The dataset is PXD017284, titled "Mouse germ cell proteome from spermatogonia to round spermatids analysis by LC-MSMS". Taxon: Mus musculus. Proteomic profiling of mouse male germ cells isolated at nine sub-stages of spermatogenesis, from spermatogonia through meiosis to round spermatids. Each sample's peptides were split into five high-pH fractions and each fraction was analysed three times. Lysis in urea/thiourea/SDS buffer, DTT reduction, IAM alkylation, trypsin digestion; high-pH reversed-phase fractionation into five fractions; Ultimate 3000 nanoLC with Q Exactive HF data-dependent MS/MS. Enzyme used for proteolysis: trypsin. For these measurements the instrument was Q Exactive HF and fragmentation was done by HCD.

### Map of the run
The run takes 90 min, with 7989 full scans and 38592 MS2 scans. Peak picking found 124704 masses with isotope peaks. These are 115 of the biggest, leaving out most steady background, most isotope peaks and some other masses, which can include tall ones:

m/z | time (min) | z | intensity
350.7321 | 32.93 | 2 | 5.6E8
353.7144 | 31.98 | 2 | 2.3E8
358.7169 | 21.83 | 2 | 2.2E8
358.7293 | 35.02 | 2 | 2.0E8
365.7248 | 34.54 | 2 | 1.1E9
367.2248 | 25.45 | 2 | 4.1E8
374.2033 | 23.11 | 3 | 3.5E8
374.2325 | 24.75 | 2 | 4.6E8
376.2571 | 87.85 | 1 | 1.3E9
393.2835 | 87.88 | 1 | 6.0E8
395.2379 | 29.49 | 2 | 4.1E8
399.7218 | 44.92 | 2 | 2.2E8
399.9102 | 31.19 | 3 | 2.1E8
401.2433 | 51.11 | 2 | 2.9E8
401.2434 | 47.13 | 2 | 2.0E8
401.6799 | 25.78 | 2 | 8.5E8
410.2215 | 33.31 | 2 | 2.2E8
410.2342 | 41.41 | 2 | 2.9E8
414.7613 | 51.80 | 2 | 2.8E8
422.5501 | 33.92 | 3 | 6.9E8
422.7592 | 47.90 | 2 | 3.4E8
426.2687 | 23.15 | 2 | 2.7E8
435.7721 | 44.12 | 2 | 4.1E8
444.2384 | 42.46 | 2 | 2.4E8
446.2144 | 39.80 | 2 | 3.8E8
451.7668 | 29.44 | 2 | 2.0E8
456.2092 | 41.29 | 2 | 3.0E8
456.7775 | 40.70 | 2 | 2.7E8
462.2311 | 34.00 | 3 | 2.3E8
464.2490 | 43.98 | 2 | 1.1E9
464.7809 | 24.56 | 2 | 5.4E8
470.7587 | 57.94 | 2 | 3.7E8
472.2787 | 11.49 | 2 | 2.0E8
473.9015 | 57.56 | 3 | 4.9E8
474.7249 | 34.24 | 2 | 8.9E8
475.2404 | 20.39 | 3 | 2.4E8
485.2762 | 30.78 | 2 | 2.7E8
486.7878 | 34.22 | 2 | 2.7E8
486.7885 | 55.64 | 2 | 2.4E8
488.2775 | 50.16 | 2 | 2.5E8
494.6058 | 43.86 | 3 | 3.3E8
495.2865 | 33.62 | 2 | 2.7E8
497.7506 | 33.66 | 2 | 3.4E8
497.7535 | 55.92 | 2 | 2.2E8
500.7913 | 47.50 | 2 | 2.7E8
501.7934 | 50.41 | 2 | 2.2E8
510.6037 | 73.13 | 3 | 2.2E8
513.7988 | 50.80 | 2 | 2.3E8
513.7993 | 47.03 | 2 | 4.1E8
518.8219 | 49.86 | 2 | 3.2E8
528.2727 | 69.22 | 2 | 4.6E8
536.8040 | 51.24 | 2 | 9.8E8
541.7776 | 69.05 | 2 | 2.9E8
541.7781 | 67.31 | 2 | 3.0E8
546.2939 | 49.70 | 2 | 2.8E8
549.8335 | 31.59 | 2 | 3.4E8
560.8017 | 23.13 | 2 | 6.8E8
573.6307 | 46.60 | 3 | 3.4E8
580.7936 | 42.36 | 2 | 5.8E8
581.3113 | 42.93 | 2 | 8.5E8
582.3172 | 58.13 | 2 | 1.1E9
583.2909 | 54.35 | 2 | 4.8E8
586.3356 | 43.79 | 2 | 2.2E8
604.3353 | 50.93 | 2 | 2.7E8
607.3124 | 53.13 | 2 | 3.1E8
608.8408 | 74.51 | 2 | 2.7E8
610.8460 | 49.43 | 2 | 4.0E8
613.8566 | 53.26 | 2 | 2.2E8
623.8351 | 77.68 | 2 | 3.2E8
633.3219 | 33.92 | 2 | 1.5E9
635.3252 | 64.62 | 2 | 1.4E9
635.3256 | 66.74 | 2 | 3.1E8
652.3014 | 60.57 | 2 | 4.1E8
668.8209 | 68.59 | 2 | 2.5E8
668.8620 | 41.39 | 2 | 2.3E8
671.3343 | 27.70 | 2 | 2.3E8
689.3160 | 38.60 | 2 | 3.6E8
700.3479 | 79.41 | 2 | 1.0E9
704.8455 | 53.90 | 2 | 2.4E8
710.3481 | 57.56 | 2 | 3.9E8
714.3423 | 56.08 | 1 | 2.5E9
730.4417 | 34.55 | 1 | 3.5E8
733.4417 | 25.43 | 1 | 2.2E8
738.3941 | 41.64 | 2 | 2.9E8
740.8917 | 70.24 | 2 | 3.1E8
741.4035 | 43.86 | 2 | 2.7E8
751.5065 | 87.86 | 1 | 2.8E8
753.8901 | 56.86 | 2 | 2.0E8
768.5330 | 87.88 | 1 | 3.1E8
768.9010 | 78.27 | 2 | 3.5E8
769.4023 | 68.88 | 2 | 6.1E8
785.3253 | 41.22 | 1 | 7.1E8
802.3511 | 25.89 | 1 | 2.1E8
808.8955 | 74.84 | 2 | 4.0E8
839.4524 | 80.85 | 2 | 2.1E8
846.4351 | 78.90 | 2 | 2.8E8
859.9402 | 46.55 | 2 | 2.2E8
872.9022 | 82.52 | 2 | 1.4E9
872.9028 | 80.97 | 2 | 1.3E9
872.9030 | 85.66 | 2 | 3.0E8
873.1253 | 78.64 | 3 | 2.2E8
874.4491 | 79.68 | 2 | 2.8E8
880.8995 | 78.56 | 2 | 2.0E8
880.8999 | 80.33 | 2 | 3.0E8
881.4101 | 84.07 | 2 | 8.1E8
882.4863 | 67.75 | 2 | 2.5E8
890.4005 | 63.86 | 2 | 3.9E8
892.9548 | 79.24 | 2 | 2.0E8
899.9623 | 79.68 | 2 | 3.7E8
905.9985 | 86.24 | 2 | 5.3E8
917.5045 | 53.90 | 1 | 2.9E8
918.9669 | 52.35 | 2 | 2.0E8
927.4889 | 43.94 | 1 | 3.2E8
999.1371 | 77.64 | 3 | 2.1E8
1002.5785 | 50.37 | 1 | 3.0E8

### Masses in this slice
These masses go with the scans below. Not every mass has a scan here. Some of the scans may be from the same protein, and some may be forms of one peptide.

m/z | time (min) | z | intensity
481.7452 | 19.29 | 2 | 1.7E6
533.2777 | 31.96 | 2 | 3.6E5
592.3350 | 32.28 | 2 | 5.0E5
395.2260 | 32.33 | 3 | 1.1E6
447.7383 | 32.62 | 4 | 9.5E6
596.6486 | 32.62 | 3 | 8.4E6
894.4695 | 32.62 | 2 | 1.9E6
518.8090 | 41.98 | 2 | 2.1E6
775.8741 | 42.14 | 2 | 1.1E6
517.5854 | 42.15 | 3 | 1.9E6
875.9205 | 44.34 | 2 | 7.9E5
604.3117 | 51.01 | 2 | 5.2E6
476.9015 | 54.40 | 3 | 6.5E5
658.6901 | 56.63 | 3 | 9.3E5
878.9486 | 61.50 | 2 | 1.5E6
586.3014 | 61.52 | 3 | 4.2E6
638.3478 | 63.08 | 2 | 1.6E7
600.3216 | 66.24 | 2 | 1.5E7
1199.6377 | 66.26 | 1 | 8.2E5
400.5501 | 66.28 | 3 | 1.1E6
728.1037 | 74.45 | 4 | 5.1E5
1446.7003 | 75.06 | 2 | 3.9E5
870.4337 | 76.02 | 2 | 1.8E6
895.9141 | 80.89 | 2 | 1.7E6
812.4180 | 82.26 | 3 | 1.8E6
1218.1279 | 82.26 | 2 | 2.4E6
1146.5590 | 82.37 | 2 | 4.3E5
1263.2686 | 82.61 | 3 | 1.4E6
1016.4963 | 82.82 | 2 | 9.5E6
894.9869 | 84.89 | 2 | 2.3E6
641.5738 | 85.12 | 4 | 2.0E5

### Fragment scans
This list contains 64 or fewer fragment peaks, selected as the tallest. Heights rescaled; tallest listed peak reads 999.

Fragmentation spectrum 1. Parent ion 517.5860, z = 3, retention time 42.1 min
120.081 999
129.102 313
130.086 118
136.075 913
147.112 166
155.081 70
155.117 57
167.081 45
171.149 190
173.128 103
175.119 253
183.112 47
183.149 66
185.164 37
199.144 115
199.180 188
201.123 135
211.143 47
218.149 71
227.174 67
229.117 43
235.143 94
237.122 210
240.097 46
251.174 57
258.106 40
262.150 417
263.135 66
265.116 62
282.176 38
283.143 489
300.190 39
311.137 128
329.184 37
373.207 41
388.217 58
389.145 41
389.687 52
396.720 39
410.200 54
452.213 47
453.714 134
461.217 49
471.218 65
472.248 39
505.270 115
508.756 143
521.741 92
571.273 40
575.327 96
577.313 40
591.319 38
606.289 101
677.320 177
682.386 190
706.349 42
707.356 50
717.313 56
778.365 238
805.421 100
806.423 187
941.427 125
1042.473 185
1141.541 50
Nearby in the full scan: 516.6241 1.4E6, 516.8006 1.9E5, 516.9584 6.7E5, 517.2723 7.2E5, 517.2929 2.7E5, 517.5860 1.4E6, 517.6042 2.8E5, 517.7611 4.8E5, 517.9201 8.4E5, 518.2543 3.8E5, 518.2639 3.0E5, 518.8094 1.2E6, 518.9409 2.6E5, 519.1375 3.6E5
Ranking: {"FYVVTYTGDKDSR": "firm"}
Peak identities:
m/z 120.08: Imm-F
m/z 136.08: Imm-Y
m/z 171.15: internal VV-CO
m/z 173.13: internal VT-CO
m/z 175.12: y1
m/z 183.11: internal VT-H2O
m/z 199.14: internal VV
m/z 201.12: internal VT
m/z 237.12: internal TY-CO
m/z 262.15: y2
m/z 265.12: internal TY
m/z 283.14: a2
m/z 300.19: internal VVT
m/z 311.14: b2
m/z 389.69: y7 2+
m/z 471.22: y8 2+
m/z 505.27: y4
m/z 521.74: y9 2+
m/z 571.27: y10 2+
m/z 677.32: y6
m/z 778.37: y7
m/z 941.43: y8
m/z 1042.47: y9
m/z 1141.54: y10

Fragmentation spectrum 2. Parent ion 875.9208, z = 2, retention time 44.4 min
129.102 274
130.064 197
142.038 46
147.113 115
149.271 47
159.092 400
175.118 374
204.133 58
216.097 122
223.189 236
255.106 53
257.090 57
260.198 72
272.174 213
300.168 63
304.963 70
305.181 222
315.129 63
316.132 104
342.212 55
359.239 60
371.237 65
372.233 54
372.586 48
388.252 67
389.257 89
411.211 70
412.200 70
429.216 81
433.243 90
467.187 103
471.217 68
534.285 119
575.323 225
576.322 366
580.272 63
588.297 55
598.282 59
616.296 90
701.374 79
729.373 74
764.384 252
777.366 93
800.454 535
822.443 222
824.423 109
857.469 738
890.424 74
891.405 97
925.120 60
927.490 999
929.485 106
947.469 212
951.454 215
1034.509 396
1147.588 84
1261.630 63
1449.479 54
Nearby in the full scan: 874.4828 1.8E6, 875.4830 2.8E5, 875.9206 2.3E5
Ranking: {"WSQSNLSGLNETQTGK selected as M+1": "firm"}
Peak identities:
m/z 129.10: y1-H2O
m/z 147.11: y1
m/z 159.09: Imm-W
m/z 204.13: y2
m/z 305.18: y3
m/z 433.24: y4
m/z 534.29: y5
m/z 777.37: y7
m/z 947.47: y9
m/z 1034.51: y10
m/z 1147.59: y11
m/z 1261.63: y12

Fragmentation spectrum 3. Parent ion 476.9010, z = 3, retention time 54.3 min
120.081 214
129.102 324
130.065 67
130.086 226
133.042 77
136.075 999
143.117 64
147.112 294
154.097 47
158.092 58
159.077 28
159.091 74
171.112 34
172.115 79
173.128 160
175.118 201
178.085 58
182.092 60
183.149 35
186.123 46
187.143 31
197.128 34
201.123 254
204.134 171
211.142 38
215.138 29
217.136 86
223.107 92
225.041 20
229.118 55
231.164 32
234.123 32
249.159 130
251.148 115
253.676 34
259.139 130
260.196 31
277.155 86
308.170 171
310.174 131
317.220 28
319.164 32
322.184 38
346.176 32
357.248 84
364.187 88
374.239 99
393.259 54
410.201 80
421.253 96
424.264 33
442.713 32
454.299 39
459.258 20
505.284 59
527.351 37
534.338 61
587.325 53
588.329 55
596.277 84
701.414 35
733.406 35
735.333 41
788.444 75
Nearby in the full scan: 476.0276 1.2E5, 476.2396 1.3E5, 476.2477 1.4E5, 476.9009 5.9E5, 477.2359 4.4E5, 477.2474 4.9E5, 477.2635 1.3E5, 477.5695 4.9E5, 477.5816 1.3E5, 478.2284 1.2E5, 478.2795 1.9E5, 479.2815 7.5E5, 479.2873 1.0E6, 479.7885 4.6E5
Ranking: {"LHGILC(+57.02)DDMGLGK": "firm"}
Peak identities:
m/z 129.10: y1-H2O
m/z 130.09: y1-NH3
m/z 133.04: Imm-C(cam)
m/z 147.11: y1
m/z 186.12: y2-H2O
m/z 204.13: y2
m/z 251.15: b2
m/z 308.17: b3
m/z 317.22: y3
m/z 374.24: y4
m/z 393.26: a4
m/z 421.25: b4
m/z 505.28: y5
m/z 534.34: b5
m/z 735.33: y7

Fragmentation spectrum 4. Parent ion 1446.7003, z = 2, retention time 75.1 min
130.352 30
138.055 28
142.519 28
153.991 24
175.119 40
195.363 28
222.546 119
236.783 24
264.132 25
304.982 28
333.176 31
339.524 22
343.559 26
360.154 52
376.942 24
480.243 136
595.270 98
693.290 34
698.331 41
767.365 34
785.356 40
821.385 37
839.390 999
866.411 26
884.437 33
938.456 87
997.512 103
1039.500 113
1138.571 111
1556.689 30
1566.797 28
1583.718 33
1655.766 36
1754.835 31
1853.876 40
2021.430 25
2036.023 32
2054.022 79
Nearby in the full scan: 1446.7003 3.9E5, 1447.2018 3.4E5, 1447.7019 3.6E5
Ranking: {"MKETAHSVLGSDANDVVVTVPFDFGEK": "firm"}
Peak identities:
m/z 333.18: y3
m/z 360.15: internal PFD
m/z 480.24: y4
m/z 595.27: y5
m/z 693.29: internal PFDFGE
m/z 698.33: b6
m/z 785.36: b7
m/z 821.39: y7-H2O
m/z 839.39: y7
m/z 866.41: b8-H2O
m/z 884.44: b8
m/z 938.46: y8
m/z 997.51: b9
m/z 1039.50: y9
m/z 1138.57: y10
m/z 1556.69: b15
m/z 1655.77: b16
m/z 1754.84: b17
m/z 1853.88: b18
m/z 2036.02: b20-H2O
m/z 2054.02: b20

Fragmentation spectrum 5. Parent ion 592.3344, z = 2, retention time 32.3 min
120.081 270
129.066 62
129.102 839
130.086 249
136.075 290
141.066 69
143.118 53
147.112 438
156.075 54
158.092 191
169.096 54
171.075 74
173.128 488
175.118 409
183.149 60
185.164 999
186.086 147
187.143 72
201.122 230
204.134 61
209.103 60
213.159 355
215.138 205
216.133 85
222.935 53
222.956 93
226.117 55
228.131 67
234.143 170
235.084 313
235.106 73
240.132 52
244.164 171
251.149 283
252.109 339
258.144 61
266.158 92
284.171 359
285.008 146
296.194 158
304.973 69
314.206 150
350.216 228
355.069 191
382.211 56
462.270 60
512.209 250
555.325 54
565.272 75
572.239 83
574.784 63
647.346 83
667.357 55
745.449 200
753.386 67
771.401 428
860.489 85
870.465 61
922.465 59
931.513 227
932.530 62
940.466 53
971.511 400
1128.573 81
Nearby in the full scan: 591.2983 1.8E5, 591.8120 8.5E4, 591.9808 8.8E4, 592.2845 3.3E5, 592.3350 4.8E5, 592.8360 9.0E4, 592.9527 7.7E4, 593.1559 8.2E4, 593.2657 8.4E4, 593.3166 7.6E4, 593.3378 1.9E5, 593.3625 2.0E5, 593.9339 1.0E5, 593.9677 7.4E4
Ranking: {"LVTVSESALHK": "firm"}
Peak identities:
m/z 129.10: y1-H2O
m/z 130.09: y1-NH3
m/z 147.11: y1
m/z 185.16: a2
m/z 213.16: b2
m/z 266.16: y2-H2O
m/z 284.17: y2
m/z 296.19: b3-H2O
m/z 314.21: b3
m/z 555.33: y5
m/z 753.39: y7-H2O
m/z 771.40: y7
m/z 870.47: y8
m/z 971.51: y9

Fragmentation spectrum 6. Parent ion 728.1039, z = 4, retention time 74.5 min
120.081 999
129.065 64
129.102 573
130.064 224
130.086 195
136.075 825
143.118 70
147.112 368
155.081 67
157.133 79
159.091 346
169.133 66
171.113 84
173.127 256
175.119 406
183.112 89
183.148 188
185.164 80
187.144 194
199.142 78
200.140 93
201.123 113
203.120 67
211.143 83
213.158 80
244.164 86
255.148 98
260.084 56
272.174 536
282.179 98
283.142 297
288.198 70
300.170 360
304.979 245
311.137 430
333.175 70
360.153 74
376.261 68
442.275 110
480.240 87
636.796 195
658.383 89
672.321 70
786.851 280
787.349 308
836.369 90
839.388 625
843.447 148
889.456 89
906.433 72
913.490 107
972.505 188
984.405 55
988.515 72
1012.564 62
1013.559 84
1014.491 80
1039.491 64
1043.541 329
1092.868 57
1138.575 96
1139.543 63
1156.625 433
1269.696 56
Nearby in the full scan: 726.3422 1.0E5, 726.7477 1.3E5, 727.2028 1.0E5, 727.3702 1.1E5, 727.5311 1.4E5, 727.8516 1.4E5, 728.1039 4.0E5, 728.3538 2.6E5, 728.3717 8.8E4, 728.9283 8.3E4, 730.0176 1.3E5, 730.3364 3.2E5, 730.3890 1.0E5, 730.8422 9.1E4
Ranking: {"M(+15.99)KETAHSVLGSDANDVVVTVPFDFGEK selected as M+1": "good"}
Peak identities:
m/z 120.08: Imm-F
m/z 129.10: y1-H2O
m/z 130.09: y1-NH3
m/z 147.11: y1
m/z 333.18: y3
m/z 360.15: internal PFD
m/z 480.24: y4
m/z 636.80: b12 2+
m/z 672.32: b13 2+
m/z 786.85: b15 2+
m/z 787.35: b15 2+ iso1
m/z 836.37: b16 2+
m/z 839.39: y7
m/z 1039.49: y9
m/z 1138.58: y10
m/z 1139.54: b11-H2O

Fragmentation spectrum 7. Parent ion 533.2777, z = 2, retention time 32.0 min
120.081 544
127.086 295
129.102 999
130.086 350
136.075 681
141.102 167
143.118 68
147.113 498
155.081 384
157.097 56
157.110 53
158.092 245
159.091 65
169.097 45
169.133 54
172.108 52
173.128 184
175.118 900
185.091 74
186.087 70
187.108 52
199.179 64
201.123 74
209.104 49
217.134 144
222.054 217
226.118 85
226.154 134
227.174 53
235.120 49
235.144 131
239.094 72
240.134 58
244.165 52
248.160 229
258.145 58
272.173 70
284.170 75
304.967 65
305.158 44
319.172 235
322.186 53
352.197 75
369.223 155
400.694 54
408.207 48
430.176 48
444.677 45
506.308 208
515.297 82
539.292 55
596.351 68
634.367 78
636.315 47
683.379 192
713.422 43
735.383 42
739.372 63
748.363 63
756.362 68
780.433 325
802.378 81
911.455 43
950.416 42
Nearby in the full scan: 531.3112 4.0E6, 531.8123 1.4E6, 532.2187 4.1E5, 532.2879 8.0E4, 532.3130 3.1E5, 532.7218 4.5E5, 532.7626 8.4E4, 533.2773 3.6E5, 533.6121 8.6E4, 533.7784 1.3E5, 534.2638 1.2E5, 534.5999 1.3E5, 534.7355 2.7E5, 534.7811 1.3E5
Ranking: {"GPMPSGGIPPR": "firm"}
Peak identities:
m/z 127.09: a2
m/z 155.08: b2
m/z 157.11: y1-H2O
m/z 158.09: y1-NH3
m/z 175.12: y1
m/z 272.17: y2
m/z 352.20: y3-NH3
m/z 369.22: y3
m/z 596.35: y6
m/z 683.38: y7
m/z 780.43: y8

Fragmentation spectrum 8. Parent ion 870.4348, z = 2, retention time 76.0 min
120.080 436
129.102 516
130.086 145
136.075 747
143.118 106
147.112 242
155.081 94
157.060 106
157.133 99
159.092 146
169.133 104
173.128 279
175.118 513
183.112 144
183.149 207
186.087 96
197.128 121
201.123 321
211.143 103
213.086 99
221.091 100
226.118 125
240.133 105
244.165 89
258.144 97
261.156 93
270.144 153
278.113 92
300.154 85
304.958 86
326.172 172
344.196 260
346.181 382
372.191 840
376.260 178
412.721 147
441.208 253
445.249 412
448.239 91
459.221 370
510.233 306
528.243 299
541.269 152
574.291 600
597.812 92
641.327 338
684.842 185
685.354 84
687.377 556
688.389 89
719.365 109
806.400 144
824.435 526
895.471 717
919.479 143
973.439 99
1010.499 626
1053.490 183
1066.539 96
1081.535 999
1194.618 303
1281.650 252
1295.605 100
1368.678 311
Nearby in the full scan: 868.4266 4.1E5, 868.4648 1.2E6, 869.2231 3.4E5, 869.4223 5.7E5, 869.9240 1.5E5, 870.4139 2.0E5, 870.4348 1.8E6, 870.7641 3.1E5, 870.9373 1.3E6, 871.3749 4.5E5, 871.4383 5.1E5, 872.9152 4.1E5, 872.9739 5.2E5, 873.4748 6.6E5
Ranking: {"(-17.03)-QFISSLADAHIEVGNR": "firm"}
Peak identities:
m/z 120.08: Imm-F
m/z 173.13: internal IS-CO
m/z 175.12: y1
m/z 183.11: internal IS-H2O
m/z 201.12: internal IS
m/z 300.15: internal LAD
m/z 344.20: a3
m/z 346.18: y3
m/z 372.19: b3
m/z 441.21: b4-H2O
m/z 445.25: y4
m/z 448.24: y8 2+
m/z 459.22: b4
m/z 528.24: b5-H2O
m/z 541.27: y10 2+
m/z 574.29: y5
m/z 597.81: y11 2+
m/z 641.33: y12 2+
m/z 684.84: y13 2+
m/z 687.38: y6
m/z 806.40: y15-NH3 2+
m/z 824.44: y7
m/z 895.47: y8
m/z 1010.50: y9
m/z 1053.49: b10
m/z 1081.54: y10
m/z 1194.62: y11
m/z 1281.65: y12
m/z 1368.68: y13

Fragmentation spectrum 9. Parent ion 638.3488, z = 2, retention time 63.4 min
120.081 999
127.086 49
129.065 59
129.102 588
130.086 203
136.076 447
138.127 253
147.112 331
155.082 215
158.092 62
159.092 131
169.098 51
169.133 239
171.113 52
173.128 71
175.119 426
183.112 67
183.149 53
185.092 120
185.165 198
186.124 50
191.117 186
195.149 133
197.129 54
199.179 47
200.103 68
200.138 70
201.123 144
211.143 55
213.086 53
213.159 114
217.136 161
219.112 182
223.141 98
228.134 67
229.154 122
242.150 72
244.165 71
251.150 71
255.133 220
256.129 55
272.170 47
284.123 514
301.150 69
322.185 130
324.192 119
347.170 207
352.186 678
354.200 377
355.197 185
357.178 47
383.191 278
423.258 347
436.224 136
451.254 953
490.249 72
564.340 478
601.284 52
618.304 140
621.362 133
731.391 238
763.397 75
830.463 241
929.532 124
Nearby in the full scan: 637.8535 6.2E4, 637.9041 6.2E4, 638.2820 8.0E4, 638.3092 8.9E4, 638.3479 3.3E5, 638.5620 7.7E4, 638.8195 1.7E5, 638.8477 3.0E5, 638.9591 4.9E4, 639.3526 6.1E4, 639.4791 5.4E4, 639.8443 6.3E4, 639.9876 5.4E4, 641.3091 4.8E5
Ranking: {"FAQVVLQDLDK": "firm"}
Peak identities:
m/z 120.08: Imm-F
m/z 129.10: y1-H2O
m/z 130.09: y1-NH3
m/z 147.11: y1
m/z 191.12: a2
m/z 219.11: b2
m/z 347.17: b3
m/z 357.18: internal LQD
m/z 490.25: y4
m/z 601.28: y5-NH3
m/z 618.30: y5
m/z 731.39: y6
m/z 830.46: y7
m/z 929.53: y8

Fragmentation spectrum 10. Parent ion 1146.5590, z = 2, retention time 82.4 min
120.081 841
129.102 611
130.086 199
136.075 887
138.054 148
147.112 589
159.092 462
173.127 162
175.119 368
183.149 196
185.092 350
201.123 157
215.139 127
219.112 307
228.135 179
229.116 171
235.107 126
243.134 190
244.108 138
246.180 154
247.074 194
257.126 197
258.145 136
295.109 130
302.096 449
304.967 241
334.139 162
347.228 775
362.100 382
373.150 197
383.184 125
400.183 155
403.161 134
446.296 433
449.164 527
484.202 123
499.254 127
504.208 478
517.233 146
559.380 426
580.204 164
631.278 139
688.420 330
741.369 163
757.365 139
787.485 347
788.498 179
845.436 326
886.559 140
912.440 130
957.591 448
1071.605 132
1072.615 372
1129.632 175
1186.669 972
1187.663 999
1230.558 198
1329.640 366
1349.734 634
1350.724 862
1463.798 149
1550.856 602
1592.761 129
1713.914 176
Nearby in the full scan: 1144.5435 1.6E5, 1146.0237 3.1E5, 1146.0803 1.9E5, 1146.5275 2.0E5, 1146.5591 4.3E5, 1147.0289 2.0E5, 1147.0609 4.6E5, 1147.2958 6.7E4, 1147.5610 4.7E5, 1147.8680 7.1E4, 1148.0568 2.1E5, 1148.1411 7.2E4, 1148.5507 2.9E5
Ranking: {"FADDMYSLYGGN(+0.98)AVVELVTVK": "firm"}
Peak identities:
m/z 120.08: Imm-F
m/z 129.10: y1-H2O
m/z 130.09: y1-NH3
m/z 136.08: Imm-Y
m/z 147.11: y1
m/z 173.13: internal SL-CO
m/z 201.12: internal SL
m/z 215.14: internal EL-CO
m/z 219.11: b2
m/z 229.12: internal VE
m/z 243.13: internal EL
m/z 246.18: y2
m/z 247.07: internal DM
m/z 295.11: internal MY
m/z 302.10: internal ADD
m/z 334.14: b3
m/z 347.23: y3
m/z 362.10: internal DDM
m/z 446.30: y4
m/z 449.16: b4
m/z 559.38: y5
m/z 580.20: b5
m/z 688.42: y6
m/z 787.49: y7
m/z 886.56: y8
m/z 957.59: y9
m/z 1072.62: y10
m/z 1129.63: y11
m/z 1186.67: y12
m/z 1187.66: y12 iso1
m/z 1349.73: y13

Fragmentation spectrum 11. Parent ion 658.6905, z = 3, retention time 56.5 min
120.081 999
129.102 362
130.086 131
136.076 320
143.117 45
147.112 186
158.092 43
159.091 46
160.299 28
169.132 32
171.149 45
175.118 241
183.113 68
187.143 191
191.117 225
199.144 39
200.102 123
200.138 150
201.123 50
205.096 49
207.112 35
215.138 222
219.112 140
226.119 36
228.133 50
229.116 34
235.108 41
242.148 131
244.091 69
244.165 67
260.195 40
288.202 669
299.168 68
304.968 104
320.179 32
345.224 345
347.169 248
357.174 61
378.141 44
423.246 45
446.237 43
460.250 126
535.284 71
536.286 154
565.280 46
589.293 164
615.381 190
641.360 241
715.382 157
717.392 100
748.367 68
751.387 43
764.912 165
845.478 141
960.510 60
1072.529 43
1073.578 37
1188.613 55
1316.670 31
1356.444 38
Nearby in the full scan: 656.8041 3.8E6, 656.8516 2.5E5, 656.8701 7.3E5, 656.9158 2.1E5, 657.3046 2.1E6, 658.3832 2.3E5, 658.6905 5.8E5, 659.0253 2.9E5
Against scan 9, this peptide measures about 698.37 Da heavier. Recurring here: that scan's b2 and b3. Shifted by that mass: that scan's y1 to 845.48 (y7 here), y4 to 1188.61 (y10 here), y5 to 1316.67 (y11 here).
Ranking: {"FAQVVLQDLDKKEN(+0.98)GLR": "firm"}
Peak identities:
m/z 120.08: Imm-F
m/z 158.09: y1-NH3
m/z 171.15: internal VV-CO
m/z 175.12: y1
m/z 191.12: a2
m/z 199.14: internal VV
m/z 200.10: internal AQ
m/z 200.14: internal QV-CO
m/z 201.12: internal DL-CO
m/z 219.11: b2
m/z 228.13: internal QV
m/z 229.12: internal DL
m/z 242.15: internal LQ
m/z 244.09: internal QD
m/z 288.20: y2
m/z 299.17: internal AQV
m/z 345.22: y3
m/z 347.17: b3
m/z 357.17: internal LQD
m/z 423.25: y7 2+
m/z 446.24: b4
m/z 460.25: y4
m/z 589.29: y5
m/z 641.36: b6-NH3
m/z 715.38: y12 2+
m/z 717.39: y6
m/z 764.91: y13 2+
m/z 845.48: y7
m/z 960.51: y8
m/z 1073.58: y9
m/z 1188.61: y10
m/z 1316.67: y11

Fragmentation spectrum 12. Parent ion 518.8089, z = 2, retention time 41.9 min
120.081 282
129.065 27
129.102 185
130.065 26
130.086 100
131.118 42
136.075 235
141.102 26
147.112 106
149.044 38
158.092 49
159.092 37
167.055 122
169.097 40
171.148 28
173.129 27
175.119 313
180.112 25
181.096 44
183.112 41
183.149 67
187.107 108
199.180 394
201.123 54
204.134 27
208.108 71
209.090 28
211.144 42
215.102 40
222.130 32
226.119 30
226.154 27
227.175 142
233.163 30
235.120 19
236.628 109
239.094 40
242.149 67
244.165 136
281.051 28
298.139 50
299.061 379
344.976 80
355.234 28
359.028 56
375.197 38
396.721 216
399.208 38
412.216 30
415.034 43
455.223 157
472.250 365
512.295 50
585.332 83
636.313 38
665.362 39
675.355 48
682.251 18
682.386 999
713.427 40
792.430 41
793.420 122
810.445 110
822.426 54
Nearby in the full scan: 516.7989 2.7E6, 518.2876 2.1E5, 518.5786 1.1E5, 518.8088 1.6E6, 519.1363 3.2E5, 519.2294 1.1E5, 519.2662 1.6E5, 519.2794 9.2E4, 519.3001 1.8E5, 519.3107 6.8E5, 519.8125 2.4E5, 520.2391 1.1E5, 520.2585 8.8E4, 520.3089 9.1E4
Ranking: {"LLQPLPAER": "firm"}
Peak identities:
m/z 141.10: internal PA-CO
m/z 158.09: y1-NH3
m/z 169.10: internal PA
m/z 175.12: y1
m/z 183.15: internal PL-CO
m/z 199.18: a2
m/z 211.14: internal PL
m/z 226.12: internal QP
m/z 227.18: b2
m/z 236.63: y4 2+
m/z 242.15: internal LQ
m/z 298.14: internal PAE
m/z 355.23: b3
m/z 375.20: y3
m/z 396.72: y7-H2O 2+
m/z 455.22: y4-NH3
m/z 472.25: y4
m/z 585.33: y5
m/z 665.36: y6-NH3
m/z 682.39: y6
m/z 792.43: y7-H2O
m/z 793.42: y7-NH3
m/z 810.45: y7

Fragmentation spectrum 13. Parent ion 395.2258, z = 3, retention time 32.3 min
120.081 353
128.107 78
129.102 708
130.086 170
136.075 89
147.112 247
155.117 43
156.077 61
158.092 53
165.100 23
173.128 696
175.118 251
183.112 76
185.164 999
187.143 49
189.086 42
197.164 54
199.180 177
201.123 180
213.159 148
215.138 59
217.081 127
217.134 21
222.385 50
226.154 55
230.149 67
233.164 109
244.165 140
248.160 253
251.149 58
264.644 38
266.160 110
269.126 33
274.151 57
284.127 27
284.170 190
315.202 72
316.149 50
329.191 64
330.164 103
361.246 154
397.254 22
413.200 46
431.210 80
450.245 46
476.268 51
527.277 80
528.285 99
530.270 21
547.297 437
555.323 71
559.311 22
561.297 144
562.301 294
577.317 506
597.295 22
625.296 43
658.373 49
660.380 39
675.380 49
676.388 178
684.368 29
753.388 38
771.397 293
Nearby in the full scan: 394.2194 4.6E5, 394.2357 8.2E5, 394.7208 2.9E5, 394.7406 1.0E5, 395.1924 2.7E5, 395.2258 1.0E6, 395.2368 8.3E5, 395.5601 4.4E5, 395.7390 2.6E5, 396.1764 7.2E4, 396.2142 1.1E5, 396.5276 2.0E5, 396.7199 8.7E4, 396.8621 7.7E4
Same neutral mass as scan 5, at another charge and at about the same time. Shared peaks include that scan's b2, y1, y2, y5 and y7.
Ranking: {"LVTVSESALHK": "firm"}
Peak identities:
m/z 129.10: y1-H2O
m/z 130.09: y1-NH3
m/z 147.11: y1
m/z 185.16: a2
m/z 213.16: b2
m/z 266.16: y2-H2O
m/z 284.17: y2
m/z 316.15: internal VSE
m/z 397.25: y3
m/z 527.28: y10-NH3 2+
m/z 555.32: y5
m/z 684.37: y6
m/z 753.39: y7-H2O
m/z 771.40: y7

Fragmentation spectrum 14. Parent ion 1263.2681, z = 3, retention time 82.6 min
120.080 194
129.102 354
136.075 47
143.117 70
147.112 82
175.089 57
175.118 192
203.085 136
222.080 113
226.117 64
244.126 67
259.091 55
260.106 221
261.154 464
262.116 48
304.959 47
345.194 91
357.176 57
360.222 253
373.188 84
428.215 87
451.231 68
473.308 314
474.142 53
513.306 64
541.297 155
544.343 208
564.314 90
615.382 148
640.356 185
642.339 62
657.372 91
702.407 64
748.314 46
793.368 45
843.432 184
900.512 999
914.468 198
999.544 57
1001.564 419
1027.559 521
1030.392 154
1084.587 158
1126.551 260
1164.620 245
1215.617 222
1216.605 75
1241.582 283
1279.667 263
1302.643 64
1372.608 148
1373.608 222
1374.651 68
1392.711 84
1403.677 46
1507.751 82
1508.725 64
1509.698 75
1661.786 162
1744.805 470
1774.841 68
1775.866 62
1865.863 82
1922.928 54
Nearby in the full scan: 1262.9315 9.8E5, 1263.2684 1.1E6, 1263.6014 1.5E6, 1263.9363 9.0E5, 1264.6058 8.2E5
Ranking: {"KLGLNMGEAIGMSTEELFNDEDLDYTPTSAALVNK selected as M+1": "firm"}
Peak identities:
m/z 120.08: Imm-F
m/z 129.10: y1-H2O
m/z 136.08: Imm-Y
m/z 147.11: y1
m/z 244.13: y2-NH3
m/z 259.09: internal EE
m/z 261.15: y2
m/z 262.12: internal FN
m/z 357.18: internal PTSA
m/z 360.22: y3
m/z 373.19: internal AIGM
m/z 428.22: internal PTSAA
m/z 473.31: y4
m/z 474.14: internal NDED
m/z 541.30: internal PTSAAL
m/z 544.34: y5
m/z 615.38: y6
m/z 640.36: b6-NH3
m/z 657.37: b6
m/z 702.41: y7
m/z 843.43: b8
m/z 900.51: y9
m/z 914.47: b9
m/z 1001.56: y10
m/z 1027.56: b10
m/z 1084.59: b11
m/z 1164.62: y11
m/z 1215.62: b12
m/z 1279.67: y12
m/z 1302.64: b13
m/z 1392.71: y13
m/z 1403.68: b14
m/z 1507.75: y14
m/z 1661.79: b16
m/z 1744.81: y32 2+
m/z 1774.84: b17
m/z 1865.86: y17

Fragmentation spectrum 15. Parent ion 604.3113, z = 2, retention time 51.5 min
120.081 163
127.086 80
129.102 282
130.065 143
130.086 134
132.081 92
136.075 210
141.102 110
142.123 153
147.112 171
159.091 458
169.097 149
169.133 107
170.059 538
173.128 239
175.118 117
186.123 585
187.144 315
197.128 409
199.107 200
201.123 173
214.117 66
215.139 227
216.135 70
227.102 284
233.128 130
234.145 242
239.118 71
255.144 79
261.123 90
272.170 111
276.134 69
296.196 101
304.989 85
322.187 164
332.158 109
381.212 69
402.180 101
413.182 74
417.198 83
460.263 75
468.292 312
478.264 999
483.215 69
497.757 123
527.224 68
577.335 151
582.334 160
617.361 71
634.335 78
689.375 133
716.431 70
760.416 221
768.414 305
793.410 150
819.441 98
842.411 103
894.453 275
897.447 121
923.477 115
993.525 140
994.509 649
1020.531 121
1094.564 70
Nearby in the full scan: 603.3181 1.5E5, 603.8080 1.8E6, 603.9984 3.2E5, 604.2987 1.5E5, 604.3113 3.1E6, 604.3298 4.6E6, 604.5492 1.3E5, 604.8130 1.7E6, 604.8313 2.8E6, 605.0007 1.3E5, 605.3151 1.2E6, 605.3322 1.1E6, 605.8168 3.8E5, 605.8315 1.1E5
Ranking: {"NVPEWNPVPR": "firm"}
Peak identities:
m/z 159.09: Imm-W
m/z 175.12: y1
m/z 186.12: a2
m/z 214.12: b2
m/z 255.14: y2-NH3
m/z 272.17: y2
m/z 413.18: internal PEW
m/z 468.29: y4
m/z 497.76: y8 2+
m/z 527.22: internal PEWN
m/z 582.33: y5
m/z 768.41: y6
m/z 897.45: y7
m/z 994.51: y8
Probable second peptide in the scan: ITVTSEVPFSK [z=2] - y1 147.11, b2 215.14, y2 234.15, y3 381.21, y4 478.26, y5 577.34, y7 793.41, y8 894.45, y9 993.53, y10 1094.56

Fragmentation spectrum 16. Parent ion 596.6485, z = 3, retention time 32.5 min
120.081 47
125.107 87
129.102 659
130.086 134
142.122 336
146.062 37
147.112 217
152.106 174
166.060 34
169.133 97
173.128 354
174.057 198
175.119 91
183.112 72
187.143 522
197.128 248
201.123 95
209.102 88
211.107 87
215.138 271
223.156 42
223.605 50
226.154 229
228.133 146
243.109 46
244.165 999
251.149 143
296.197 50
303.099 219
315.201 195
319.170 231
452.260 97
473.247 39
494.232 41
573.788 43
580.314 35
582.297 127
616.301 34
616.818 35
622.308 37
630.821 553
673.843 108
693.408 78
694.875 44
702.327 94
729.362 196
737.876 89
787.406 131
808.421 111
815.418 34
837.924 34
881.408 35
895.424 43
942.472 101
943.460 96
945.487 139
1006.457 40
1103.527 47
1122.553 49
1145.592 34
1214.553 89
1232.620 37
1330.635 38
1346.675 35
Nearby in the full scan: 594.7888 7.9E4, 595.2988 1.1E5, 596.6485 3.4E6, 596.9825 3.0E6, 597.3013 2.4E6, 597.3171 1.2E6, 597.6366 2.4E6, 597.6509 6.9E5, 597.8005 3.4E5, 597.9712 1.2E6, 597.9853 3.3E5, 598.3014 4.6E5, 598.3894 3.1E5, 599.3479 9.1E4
Ranking: {"LTVQNSSLHDIQHAPK": "firm"}
Peak identities:
m/z 129.10: y1-H2O
m/z 130.09: y1-NH3
m/z 147.11: y1
m/z 173.13: internal TV-CO
m/z 183.11: internal TV-H2O
m/z 187.14: a2
m/z 197.13: b2-H2O
m/z 201.12: internal TV
m/z 209.10: internal HA
m/z 215.14: b2
m/z 223.16: internal LH-CO
m/z 226.15: y2-H2O
m/z 228.13: internal VQ
m/z 243.11: internal QN
m/z 244.17: y2
m/z 251.15: internal LH
m/z 296.20: b3-H2O
m/z 315.20: y3
m/z 452.26: y4
m/z 473.25: y8 2+
m/z 494.23: internal HDIQ
m/z 580.31: y5
m/z 616.82: y11 2+
m/z 673.84: y12 2+
m/z 693.41: y6
m/z 729.36: y13-NH3 2+
m/z 737.88: y13 2+
m/z 787.41: y14 2+
m/z 808.42: y7
m/z 837.92: y15 2+
m/z 945.49: y8
m/z 1145.59: y10
m/z 1232.62: y11
m/z 1346.68: y12

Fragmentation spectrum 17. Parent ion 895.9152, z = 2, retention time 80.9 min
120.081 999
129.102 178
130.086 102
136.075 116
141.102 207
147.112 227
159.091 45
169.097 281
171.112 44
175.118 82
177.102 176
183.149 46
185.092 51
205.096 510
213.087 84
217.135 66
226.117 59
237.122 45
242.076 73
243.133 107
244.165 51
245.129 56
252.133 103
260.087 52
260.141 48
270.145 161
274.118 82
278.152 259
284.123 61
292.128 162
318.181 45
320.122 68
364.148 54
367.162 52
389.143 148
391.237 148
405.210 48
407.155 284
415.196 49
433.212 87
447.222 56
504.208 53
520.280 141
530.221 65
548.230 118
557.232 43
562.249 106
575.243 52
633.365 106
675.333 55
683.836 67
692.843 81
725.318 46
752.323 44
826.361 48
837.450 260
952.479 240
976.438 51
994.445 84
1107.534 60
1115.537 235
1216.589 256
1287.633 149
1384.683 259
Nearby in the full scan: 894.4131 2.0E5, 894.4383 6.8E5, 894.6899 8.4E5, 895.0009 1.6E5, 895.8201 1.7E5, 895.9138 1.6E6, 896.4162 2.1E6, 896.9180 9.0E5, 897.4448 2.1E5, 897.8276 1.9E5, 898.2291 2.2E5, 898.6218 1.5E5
Ranking: {"FGSDPATYN(+0.98)GFLEIMK": "firm"}
Peak identities:
m/z 120.08: Imm-F
m/z 129.10: y1-H2O
m/z 130.09: y1-NH3
m/z 136.08: Imm-Y
m/z 141.10: internal PA-CO
m/z 147.11: y1
m/z 169.10: internal PA
m/z 177.10: a2
m/z 185.09: internal DP-CO
m/z 205.10: b2
m/z 213.09: internal DP
m/z 217.14: internal IM-CO
m/z 242.08: internal GSD-H2O
m/z 243.13: internal LE
m/z 245.13: internal IM
m/z 252.13: internal PAT-H2O
m/z 260.09: internal GSD
m/z 260.14: y2-H2O
m/z 270.15: internal PAT
m/z 274.12: b3-H2O
m/z 278.15: y2
m/z 284.12: internal DPA
m/z 292.13: b3
m/z 318.18: internal GFL
m/z 320.12: internal N(+0.98)GF
m/z 389.14: b4-H2O
m/z 391.24: y3
m/z 407.16: b4
m/z 447.22: internal GFLE
m/z 504.21: b5
m/z 520.28: y4
m/z 548.23: internal PATYN(+0.98)
m/z 557.23: b6-H2O
m/z 575.24: b6
m/z 633.37: y5
m/z 683.84: y12-H2O 2+
m/z 692.84: y12 2+
m/z 837.45: y7
m/z 952.48: y8
m/z 1115.54: y9
m/z 1216.59: y10
m/z 1287.63: y11
m/z 1384.68: y12

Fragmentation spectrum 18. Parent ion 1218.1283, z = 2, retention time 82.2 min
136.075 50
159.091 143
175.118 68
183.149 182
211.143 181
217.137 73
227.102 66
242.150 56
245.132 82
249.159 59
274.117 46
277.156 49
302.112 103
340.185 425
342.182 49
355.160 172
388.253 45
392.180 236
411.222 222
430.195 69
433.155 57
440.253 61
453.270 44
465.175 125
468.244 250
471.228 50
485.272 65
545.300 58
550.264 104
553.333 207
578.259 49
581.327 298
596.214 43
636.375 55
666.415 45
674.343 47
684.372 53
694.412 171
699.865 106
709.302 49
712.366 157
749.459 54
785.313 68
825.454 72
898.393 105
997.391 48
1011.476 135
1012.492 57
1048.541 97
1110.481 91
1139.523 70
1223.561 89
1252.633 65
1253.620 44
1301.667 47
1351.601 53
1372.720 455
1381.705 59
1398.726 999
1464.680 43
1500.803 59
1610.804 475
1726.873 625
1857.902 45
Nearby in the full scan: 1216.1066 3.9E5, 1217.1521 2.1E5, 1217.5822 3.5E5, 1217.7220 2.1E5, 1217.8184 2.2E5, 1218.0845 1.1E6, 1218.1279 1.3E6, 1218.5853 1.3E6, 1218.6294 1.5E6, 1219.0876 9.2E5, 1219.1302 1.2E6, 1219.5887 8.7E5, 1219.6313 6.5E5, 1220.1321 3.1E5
Ranking: {"LMPLEAGIPDPPNMSEELIQLK": "good"}
Peak identities:
m/z 217.14: a2
m/z 242.15: internal AGI
m/z 245.13: b2
m/z 340.19: internal PLE
m/z 342.18: b3
m/z 388.25: y3
m/z 411.22: internal PLEA
m/z 468.24: internal PLEAG
m/z 471.23: internal MPLE
m/z 581.33: internal PLEAGI
m/z 684.37: a7
m/z 699.87: y12 2+
m/z 712.37: b7
m/z 825.45: b8
m/z 1301.67: y11
m/z 1381.71: y12-NH3
m/z 1398.73: y12
m/z 1610.80: y14

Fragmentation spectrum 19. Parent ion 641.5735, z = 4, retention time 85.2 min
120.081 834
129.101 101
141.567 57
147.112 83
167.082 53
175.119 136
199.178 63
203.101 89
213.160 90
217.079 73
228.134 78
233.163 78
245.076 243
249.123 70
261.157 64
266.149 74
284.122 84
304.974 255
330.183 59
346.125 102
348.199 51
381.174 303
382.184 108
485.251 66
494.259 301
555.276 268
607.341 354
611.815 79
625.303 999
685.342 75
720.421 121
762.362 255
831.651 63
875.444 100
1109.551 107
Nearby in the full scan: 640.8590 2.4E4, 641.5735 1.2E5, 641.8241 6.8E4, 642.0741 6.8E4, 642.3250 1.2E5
Ranking: {"PPADLLLTEDEFLSFLHPEHSR": "firm"}
Peak identities:
m/z 120.08: Imm-F
m/z 175.12: y1
m/z 217.08: internal ED-CO
m/z 233.16: internal FL-CO
m/z 245.08: internal ED
m/z 261.16: internal FL
m/z 266.15: b3
m/z 284.12: internal PAD
m/z 346.13: internal TED
m/z 348.20: internal LHP
m/z 381.17: b4
m/z 382.18: y3-NH3
m/z 485.25: internal SFLH
m/z 494.26: b5
m/z 555.28: y9 2+
m/z 607.34: b6
m/z 611.82: y10 2+
m/z 625.30: y5
m/z 685.34: y11 2+
m/z 720.42: b7
m/z 762.36: y6
m/z 875.44: y7
m/z 1109.55: y9

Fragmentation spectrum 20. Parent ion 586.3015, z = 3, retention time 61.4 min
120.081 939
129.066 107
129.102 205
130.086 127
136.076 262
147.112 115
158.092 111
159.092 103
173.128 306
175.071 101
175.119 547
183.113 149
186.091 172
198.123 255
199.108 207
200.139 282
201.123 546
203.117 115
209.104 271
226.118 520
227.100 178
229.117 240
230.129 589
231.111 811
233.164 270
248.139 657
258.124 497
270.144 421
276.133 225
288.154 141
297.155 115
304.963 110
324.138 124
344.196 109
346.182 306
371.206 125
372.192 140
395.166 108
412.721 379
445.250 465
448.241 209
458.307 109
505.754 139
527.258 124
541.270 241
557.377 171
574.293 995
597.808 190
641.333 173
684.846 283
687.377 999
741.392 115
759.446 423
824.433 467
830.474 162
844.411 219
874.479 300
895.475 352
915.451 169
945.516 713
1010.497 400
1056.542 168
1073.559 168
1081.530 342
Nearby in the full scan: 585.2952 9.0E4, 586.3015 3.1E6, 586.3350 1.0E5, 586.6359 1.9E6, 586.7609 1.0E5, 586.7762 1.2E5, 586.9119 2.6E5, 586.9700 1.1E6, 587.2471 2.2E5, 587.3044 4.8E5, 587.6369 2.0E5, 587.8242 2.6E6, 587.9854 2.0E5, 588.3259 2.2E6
Against scan 8, the neutral mass is about 17.03 Da heavier. The peaks in common include scan 8's y8, y8 2+, y9, y10, y10 2+, y11 2+, y12 2+ and y13 2+.
Ranking: {"QFISSLADAHIEVGNR": "firm"}
Peak identities:
m/z 120.08: Imm-F
m/z 158.09: y1-NH3
m/z 173.13: internal IS-CO
m/z 175.07: internal SS
m/z 175.12: y1
m/z 183.11: internal IS-H2O
m/z 201.12: internal IS
m/z 209.10: internal AH
m/z 229.12: internal EV
m/z 248.14: a2
m/z 258.12: b2-H2O
m/z 270.14: internal ISS-H2O
m/z 276.13: b2
m/z 288.15: internal ISS
m/z 344.20: y6 2+
m/z 346.18: y3
m/z 371.21: b3-H2O
m/z 372.19: b3-NH3
m/z 395.17: internal ADAH
m/z 412.72: y7 2+
m/z 445.25: y4
m/z 448.24: y8 2+
m/z 505.75: y9 2+
m/z 527.26: b10-NH3 2+
m/z 541.27: y10 2+
m/z 574.29: y5
m/z 597.81: y11 2+
m/z 641.33: y12 2+
m/z 684.85: y13 2+
m/z 687.38: y6
m/z 741.39: y14 2+
m/z 824.43: y7
m/z 844.41: b8-H2O
m/z 895.48: y8
m/z 915.45: b9-H2O
m/z 1010.50: y9
m/z 1081.53: y10

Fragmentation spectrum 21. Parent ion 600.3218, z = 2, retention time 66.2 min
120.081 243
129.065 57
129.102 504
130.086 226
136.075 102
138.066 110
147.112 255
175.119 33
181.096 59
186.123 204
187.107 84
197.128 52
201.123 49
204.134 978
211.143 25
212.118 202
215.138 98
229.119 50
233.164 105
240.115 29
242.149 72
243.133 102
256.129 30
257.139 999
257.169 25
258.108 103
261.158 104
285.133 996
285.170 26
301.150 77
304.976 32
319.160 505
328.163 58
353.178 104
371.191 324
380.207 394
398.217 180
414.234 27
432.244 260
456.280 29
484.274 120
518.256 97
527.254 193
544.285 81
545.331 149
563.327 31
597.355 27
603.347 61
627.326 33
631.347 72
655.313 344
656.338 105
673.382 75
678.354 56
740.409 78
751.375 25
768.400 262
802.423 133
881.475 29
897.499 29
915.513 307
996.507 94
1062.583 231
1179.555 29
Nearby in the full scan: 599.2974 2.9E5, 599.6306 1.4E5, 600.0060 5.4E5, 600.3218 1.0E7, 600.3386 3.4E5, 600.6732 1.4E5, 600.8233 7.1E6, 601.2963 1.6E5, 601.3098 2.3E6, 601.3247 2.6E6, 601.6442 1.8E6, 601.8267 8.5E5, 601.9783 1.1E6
Ranking: {"HFLEQLLDGK": "firm"}
Peak identities:
m/z 120.08: Imm-F
m/z 129.10: y1-H2O
m/z 130.09: y1-NH3
m/z 147.11: y1
m/z 186.12: y2-H2O
m/z 187.11: y2-NH3
m/z 201.12: internal LD-CO
m/z 204.13: y2
m/z 215.14: internal LE-CO
m/z 229.12: internal LD
m/z 233.16: internal FL-CO
m/z 242.15: internal QL
m/z 243.13: internal LE
m/z 257.14: a2
m/z 258.11: internal EQ
m/z 261.16: internal FL
m/z 285.13: b2
m/z 301.15: y3-H2O
m/z 319.16: y3
m/z 328.16: b5 2+
m/z 353.18: internal LEQ-H2O
m/z 371.19: internal LEQ
m/z 380.21: b3-H2O
m/z 398.22: b3
m/z 414.23: y4-H2O
m/z 432.24: y4
m/z 484.27: internal LEQL
m/z 518.26: internal FLEQ
m/z 527.25: b4
m/z 545.33: y5
m/z 627.33: a5
m/z 655.31: b5
m/z 673.38: y6
m/z 740.41: a6
m/z 751.38: b6-NH3
m/z 768.40: b6
m/z 802.42: y7
m/z 881.48: b7
m/z 897.50: y8-H2O
m/z 915.51: y8
m/z 996.51: b8
m/z 1062.58: y9

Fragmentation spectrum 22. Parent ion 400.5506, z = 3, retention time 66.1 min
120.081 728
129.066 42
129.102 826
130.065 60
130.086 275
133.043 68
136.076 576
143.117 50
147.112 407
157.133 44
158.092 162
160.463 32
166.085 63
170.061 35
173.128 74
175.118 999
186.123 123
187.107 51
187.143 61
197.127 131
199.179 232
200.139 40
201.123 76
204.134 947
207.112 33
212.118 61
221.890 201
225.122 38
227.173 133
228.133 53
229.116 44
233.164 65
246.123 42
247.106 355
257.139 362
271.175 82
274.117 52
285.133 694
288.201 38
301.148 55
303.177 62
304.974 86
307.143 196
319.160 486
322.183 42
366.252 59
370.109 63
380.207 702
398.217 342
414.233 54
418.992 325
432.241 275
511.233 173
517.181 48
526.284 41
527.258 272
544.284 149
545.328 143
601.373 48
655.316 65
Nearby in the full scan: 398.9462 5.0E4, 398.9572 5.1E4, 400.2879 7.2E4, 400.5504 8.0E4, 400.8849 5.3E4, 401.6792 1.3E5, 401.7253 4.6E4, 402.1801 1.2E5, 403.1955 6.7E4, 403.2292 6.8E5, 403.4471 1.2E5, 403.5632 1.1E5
Same neutral mass as scan 21, in a different charge state and at about the same time. Shared peaks include scan 21's b3, b4, b5, y1, y2, y3, y4 and y5.
Ranking: {"HFLEQLLDGK": "firm"}
Peak identities:
m/z 120.08: Imm-F
m/z 129.10: y1-H2O
m/z 130.09: y1-NH3
m/z 147.11: y1
m/z 186.12: y2-H2O
m/z 187.11: y2-NH3
m/z 199.18: internal LL-CO
m/z 201.12: internal LD-CO
m/z 204.13: y2
m/z 227.17: internal LL
m/z 229.12: internal LD
m/z 257.14: a2
m/z 285.13: b2
m/z 301.15: y3-H2O
m/z 319.16: y3
m/z 380.21: b3-H2O
m/z 398.22: b3
m/z 414.23: y4-H2O
m/z 432.24: y4
m/z 527.26: b4
m/z 545.33: y5
m/z 655.32: b5

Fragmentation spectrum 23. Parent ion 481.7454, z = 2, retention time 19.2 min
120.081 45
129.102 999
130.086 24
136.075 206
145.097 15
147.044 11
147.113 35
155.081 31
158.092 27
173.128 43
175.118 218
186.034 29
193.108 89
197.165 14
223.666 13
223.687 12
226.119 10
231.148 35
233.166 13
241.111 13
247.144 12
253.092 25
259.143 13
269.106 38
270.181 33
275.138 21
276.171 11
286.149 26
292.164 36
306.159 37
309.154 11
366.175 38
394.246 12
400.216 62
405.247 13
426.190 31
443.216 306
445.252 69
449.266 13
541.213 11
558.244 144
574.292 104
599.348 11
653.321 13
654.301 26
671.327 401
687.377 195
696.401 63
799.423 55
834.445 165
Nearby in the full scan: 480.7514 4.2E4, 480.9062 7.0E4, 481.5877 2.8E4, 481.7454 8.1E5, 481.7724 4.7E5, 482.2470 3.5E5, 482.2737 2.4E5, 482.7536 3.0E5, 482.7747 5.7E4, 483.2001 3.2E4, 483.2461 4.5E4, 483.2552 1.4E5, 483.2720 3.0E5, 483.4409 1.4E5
Ranking: {"YKLDHMR": "firm"}
Peak identities:
m/z 136.08: Imm-Y
m/z 158.09: y1-NH3
m/z 175.12: y1
m/z 241.11: internal HM-CO
m/z 253.09: internal DH
m/z 269.11: internal HM
m/z 275.14: b2-NH3
m/z 292.16: b2
m/z 306.16: y2
m/z 366.18: internal LDH
m/z 400.22: y6 2+
m/z 405.25: b3
m/z 426.19: y3-NH3
m/z 443.22: y3
m/z 541.21: y4-NH3
m/z 558.24: y4
m/z 653.32: y5-H2O
m/z 654.30: y5-NH3
m/z 671.33: y5
m/z 799.42: y6
Probable second peptide in the scan: KFIEAAQR [z=2] - b2 276.17, y4 445.25, y5 574.29, y6 687.38, y7 834.45

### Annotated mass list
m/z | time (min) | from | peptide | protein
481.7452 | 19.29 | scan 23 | YKLDHMR | Gtf2e1
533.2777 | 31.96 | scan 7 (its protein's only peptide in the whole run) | GPMPSGGIPPR | Cstf2t (rests on one peptide)
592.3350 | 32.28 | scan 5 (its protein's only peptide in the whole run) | LVTVSESALHK | Brca2 (rests on one peptide)
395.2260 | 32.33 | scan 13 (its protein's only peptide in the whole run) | LVTVSESALHK | Brca2 (rests on one peptide)
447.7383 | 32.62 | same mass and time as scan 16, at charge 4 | LTVQNSSLHDIQHAPK | Btaf1
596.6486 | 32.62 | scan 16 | LTVQNSSLHDIQHAPK | Btaf1
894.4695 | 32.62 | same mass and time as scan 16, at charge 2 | LTVQNSSLHDIQHAPK | Btaf1
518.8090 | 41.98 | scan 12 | LLQPLPAER | Snx15
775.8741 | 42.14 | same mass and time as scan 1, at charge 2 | FYVVTYTGDKDSR | Chd3
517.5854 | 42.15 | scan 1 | FYVVTYTGDKDSR | Chd3
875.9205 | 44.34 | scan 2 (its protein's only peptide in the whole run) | WSQSNLSGLNETQTGK selected as M+1 | Brca2 (rests on one peptide)
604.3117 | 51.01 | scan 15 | NVPEWNPVPR | Btaf1
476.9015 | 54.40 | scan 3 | LHGILC(+57.02)DDMGLGK | Btaf1
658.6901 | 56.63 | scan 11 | FAQVVLQDLDKKEN(+0.98)GLR | Hspa14
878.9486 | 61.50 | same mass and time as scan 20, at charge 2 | QFISSLADAHIEVGNR | Btaf1
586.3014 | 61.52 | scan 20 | QFISSLADAHIEVGNR | Btaf1
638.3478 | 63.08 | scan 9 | FAQVVLQDLDK | Hspa14
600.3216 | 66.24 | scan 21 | HFLEQLLDGK | Btaf1
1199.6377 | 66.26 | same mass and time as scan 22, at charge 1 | HFLEQLLDGK | Btaf1
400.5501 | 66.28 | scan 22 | HFLEQLLDGK | Btaf1
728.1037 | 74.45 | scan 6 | M(+15.99)KETAHSVLGSDANDVVVTVPFDFGEK selected as M+1 | Hspa14
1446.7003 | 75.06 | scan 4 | MKETAHSVLGSDANDVVVTVPFDFGEK | Hspa14
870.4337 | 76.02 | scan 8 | (-17.03)-QFISSLADAHIEVGNR | Btaf1
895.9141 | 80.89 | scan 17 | FGSDPATYN(+0.98)GFLEIMK | Sin3b
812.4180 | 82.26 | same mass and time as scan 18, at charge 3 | LMPLEAGIPDPPNMSEELIQLK | Btaf1
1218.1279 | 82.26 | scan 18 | LMPLEAGIPDPPNMSEELIQLK | Btaf1
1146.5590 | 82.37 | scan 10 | FADDMYSLYGGN(+0.98)AVVELVTVK | Atp6ap2
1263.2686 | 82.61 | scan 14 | KLGLNMGEAIGMSTEELFNDEDLDYTPTSAALVNK selected as M+1 | Btaf1
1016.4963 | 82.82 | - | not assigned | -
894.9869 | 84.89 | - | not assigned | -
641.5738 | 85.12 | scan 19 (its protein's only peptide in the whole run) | PPADLLLTEDEFLSFLHPEHSR | Sdf4 (rests on one peptide)

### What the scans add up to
- Scans 2, 5 and 13: 2 peptides of Breast cancer type 2 susceptibility protein homolog (Brca2, P97929). These scans cover residues 387-402 and 2018-2028 of its 3329 residues.
- Scans 3, 8, 14, 15, 16, 18, 20, 21 and 22: 7 peptides of B-TFIID TATA-box binding protein associated factor 1 (Btaf1, E9QAE3). These scans cover residues 72-81, 151-185, 779-794, 1215-1236, 1241-1250, 1284-1296 and 1599-1614 of its 1848 residues.
- Scans 4, 6, 9 and 11: 3 peptides of Heat shock 70 kDa protein 14 (Hspa14, Q99M31). These scans cover residues 124-150 and 458-474 of its 509 residues.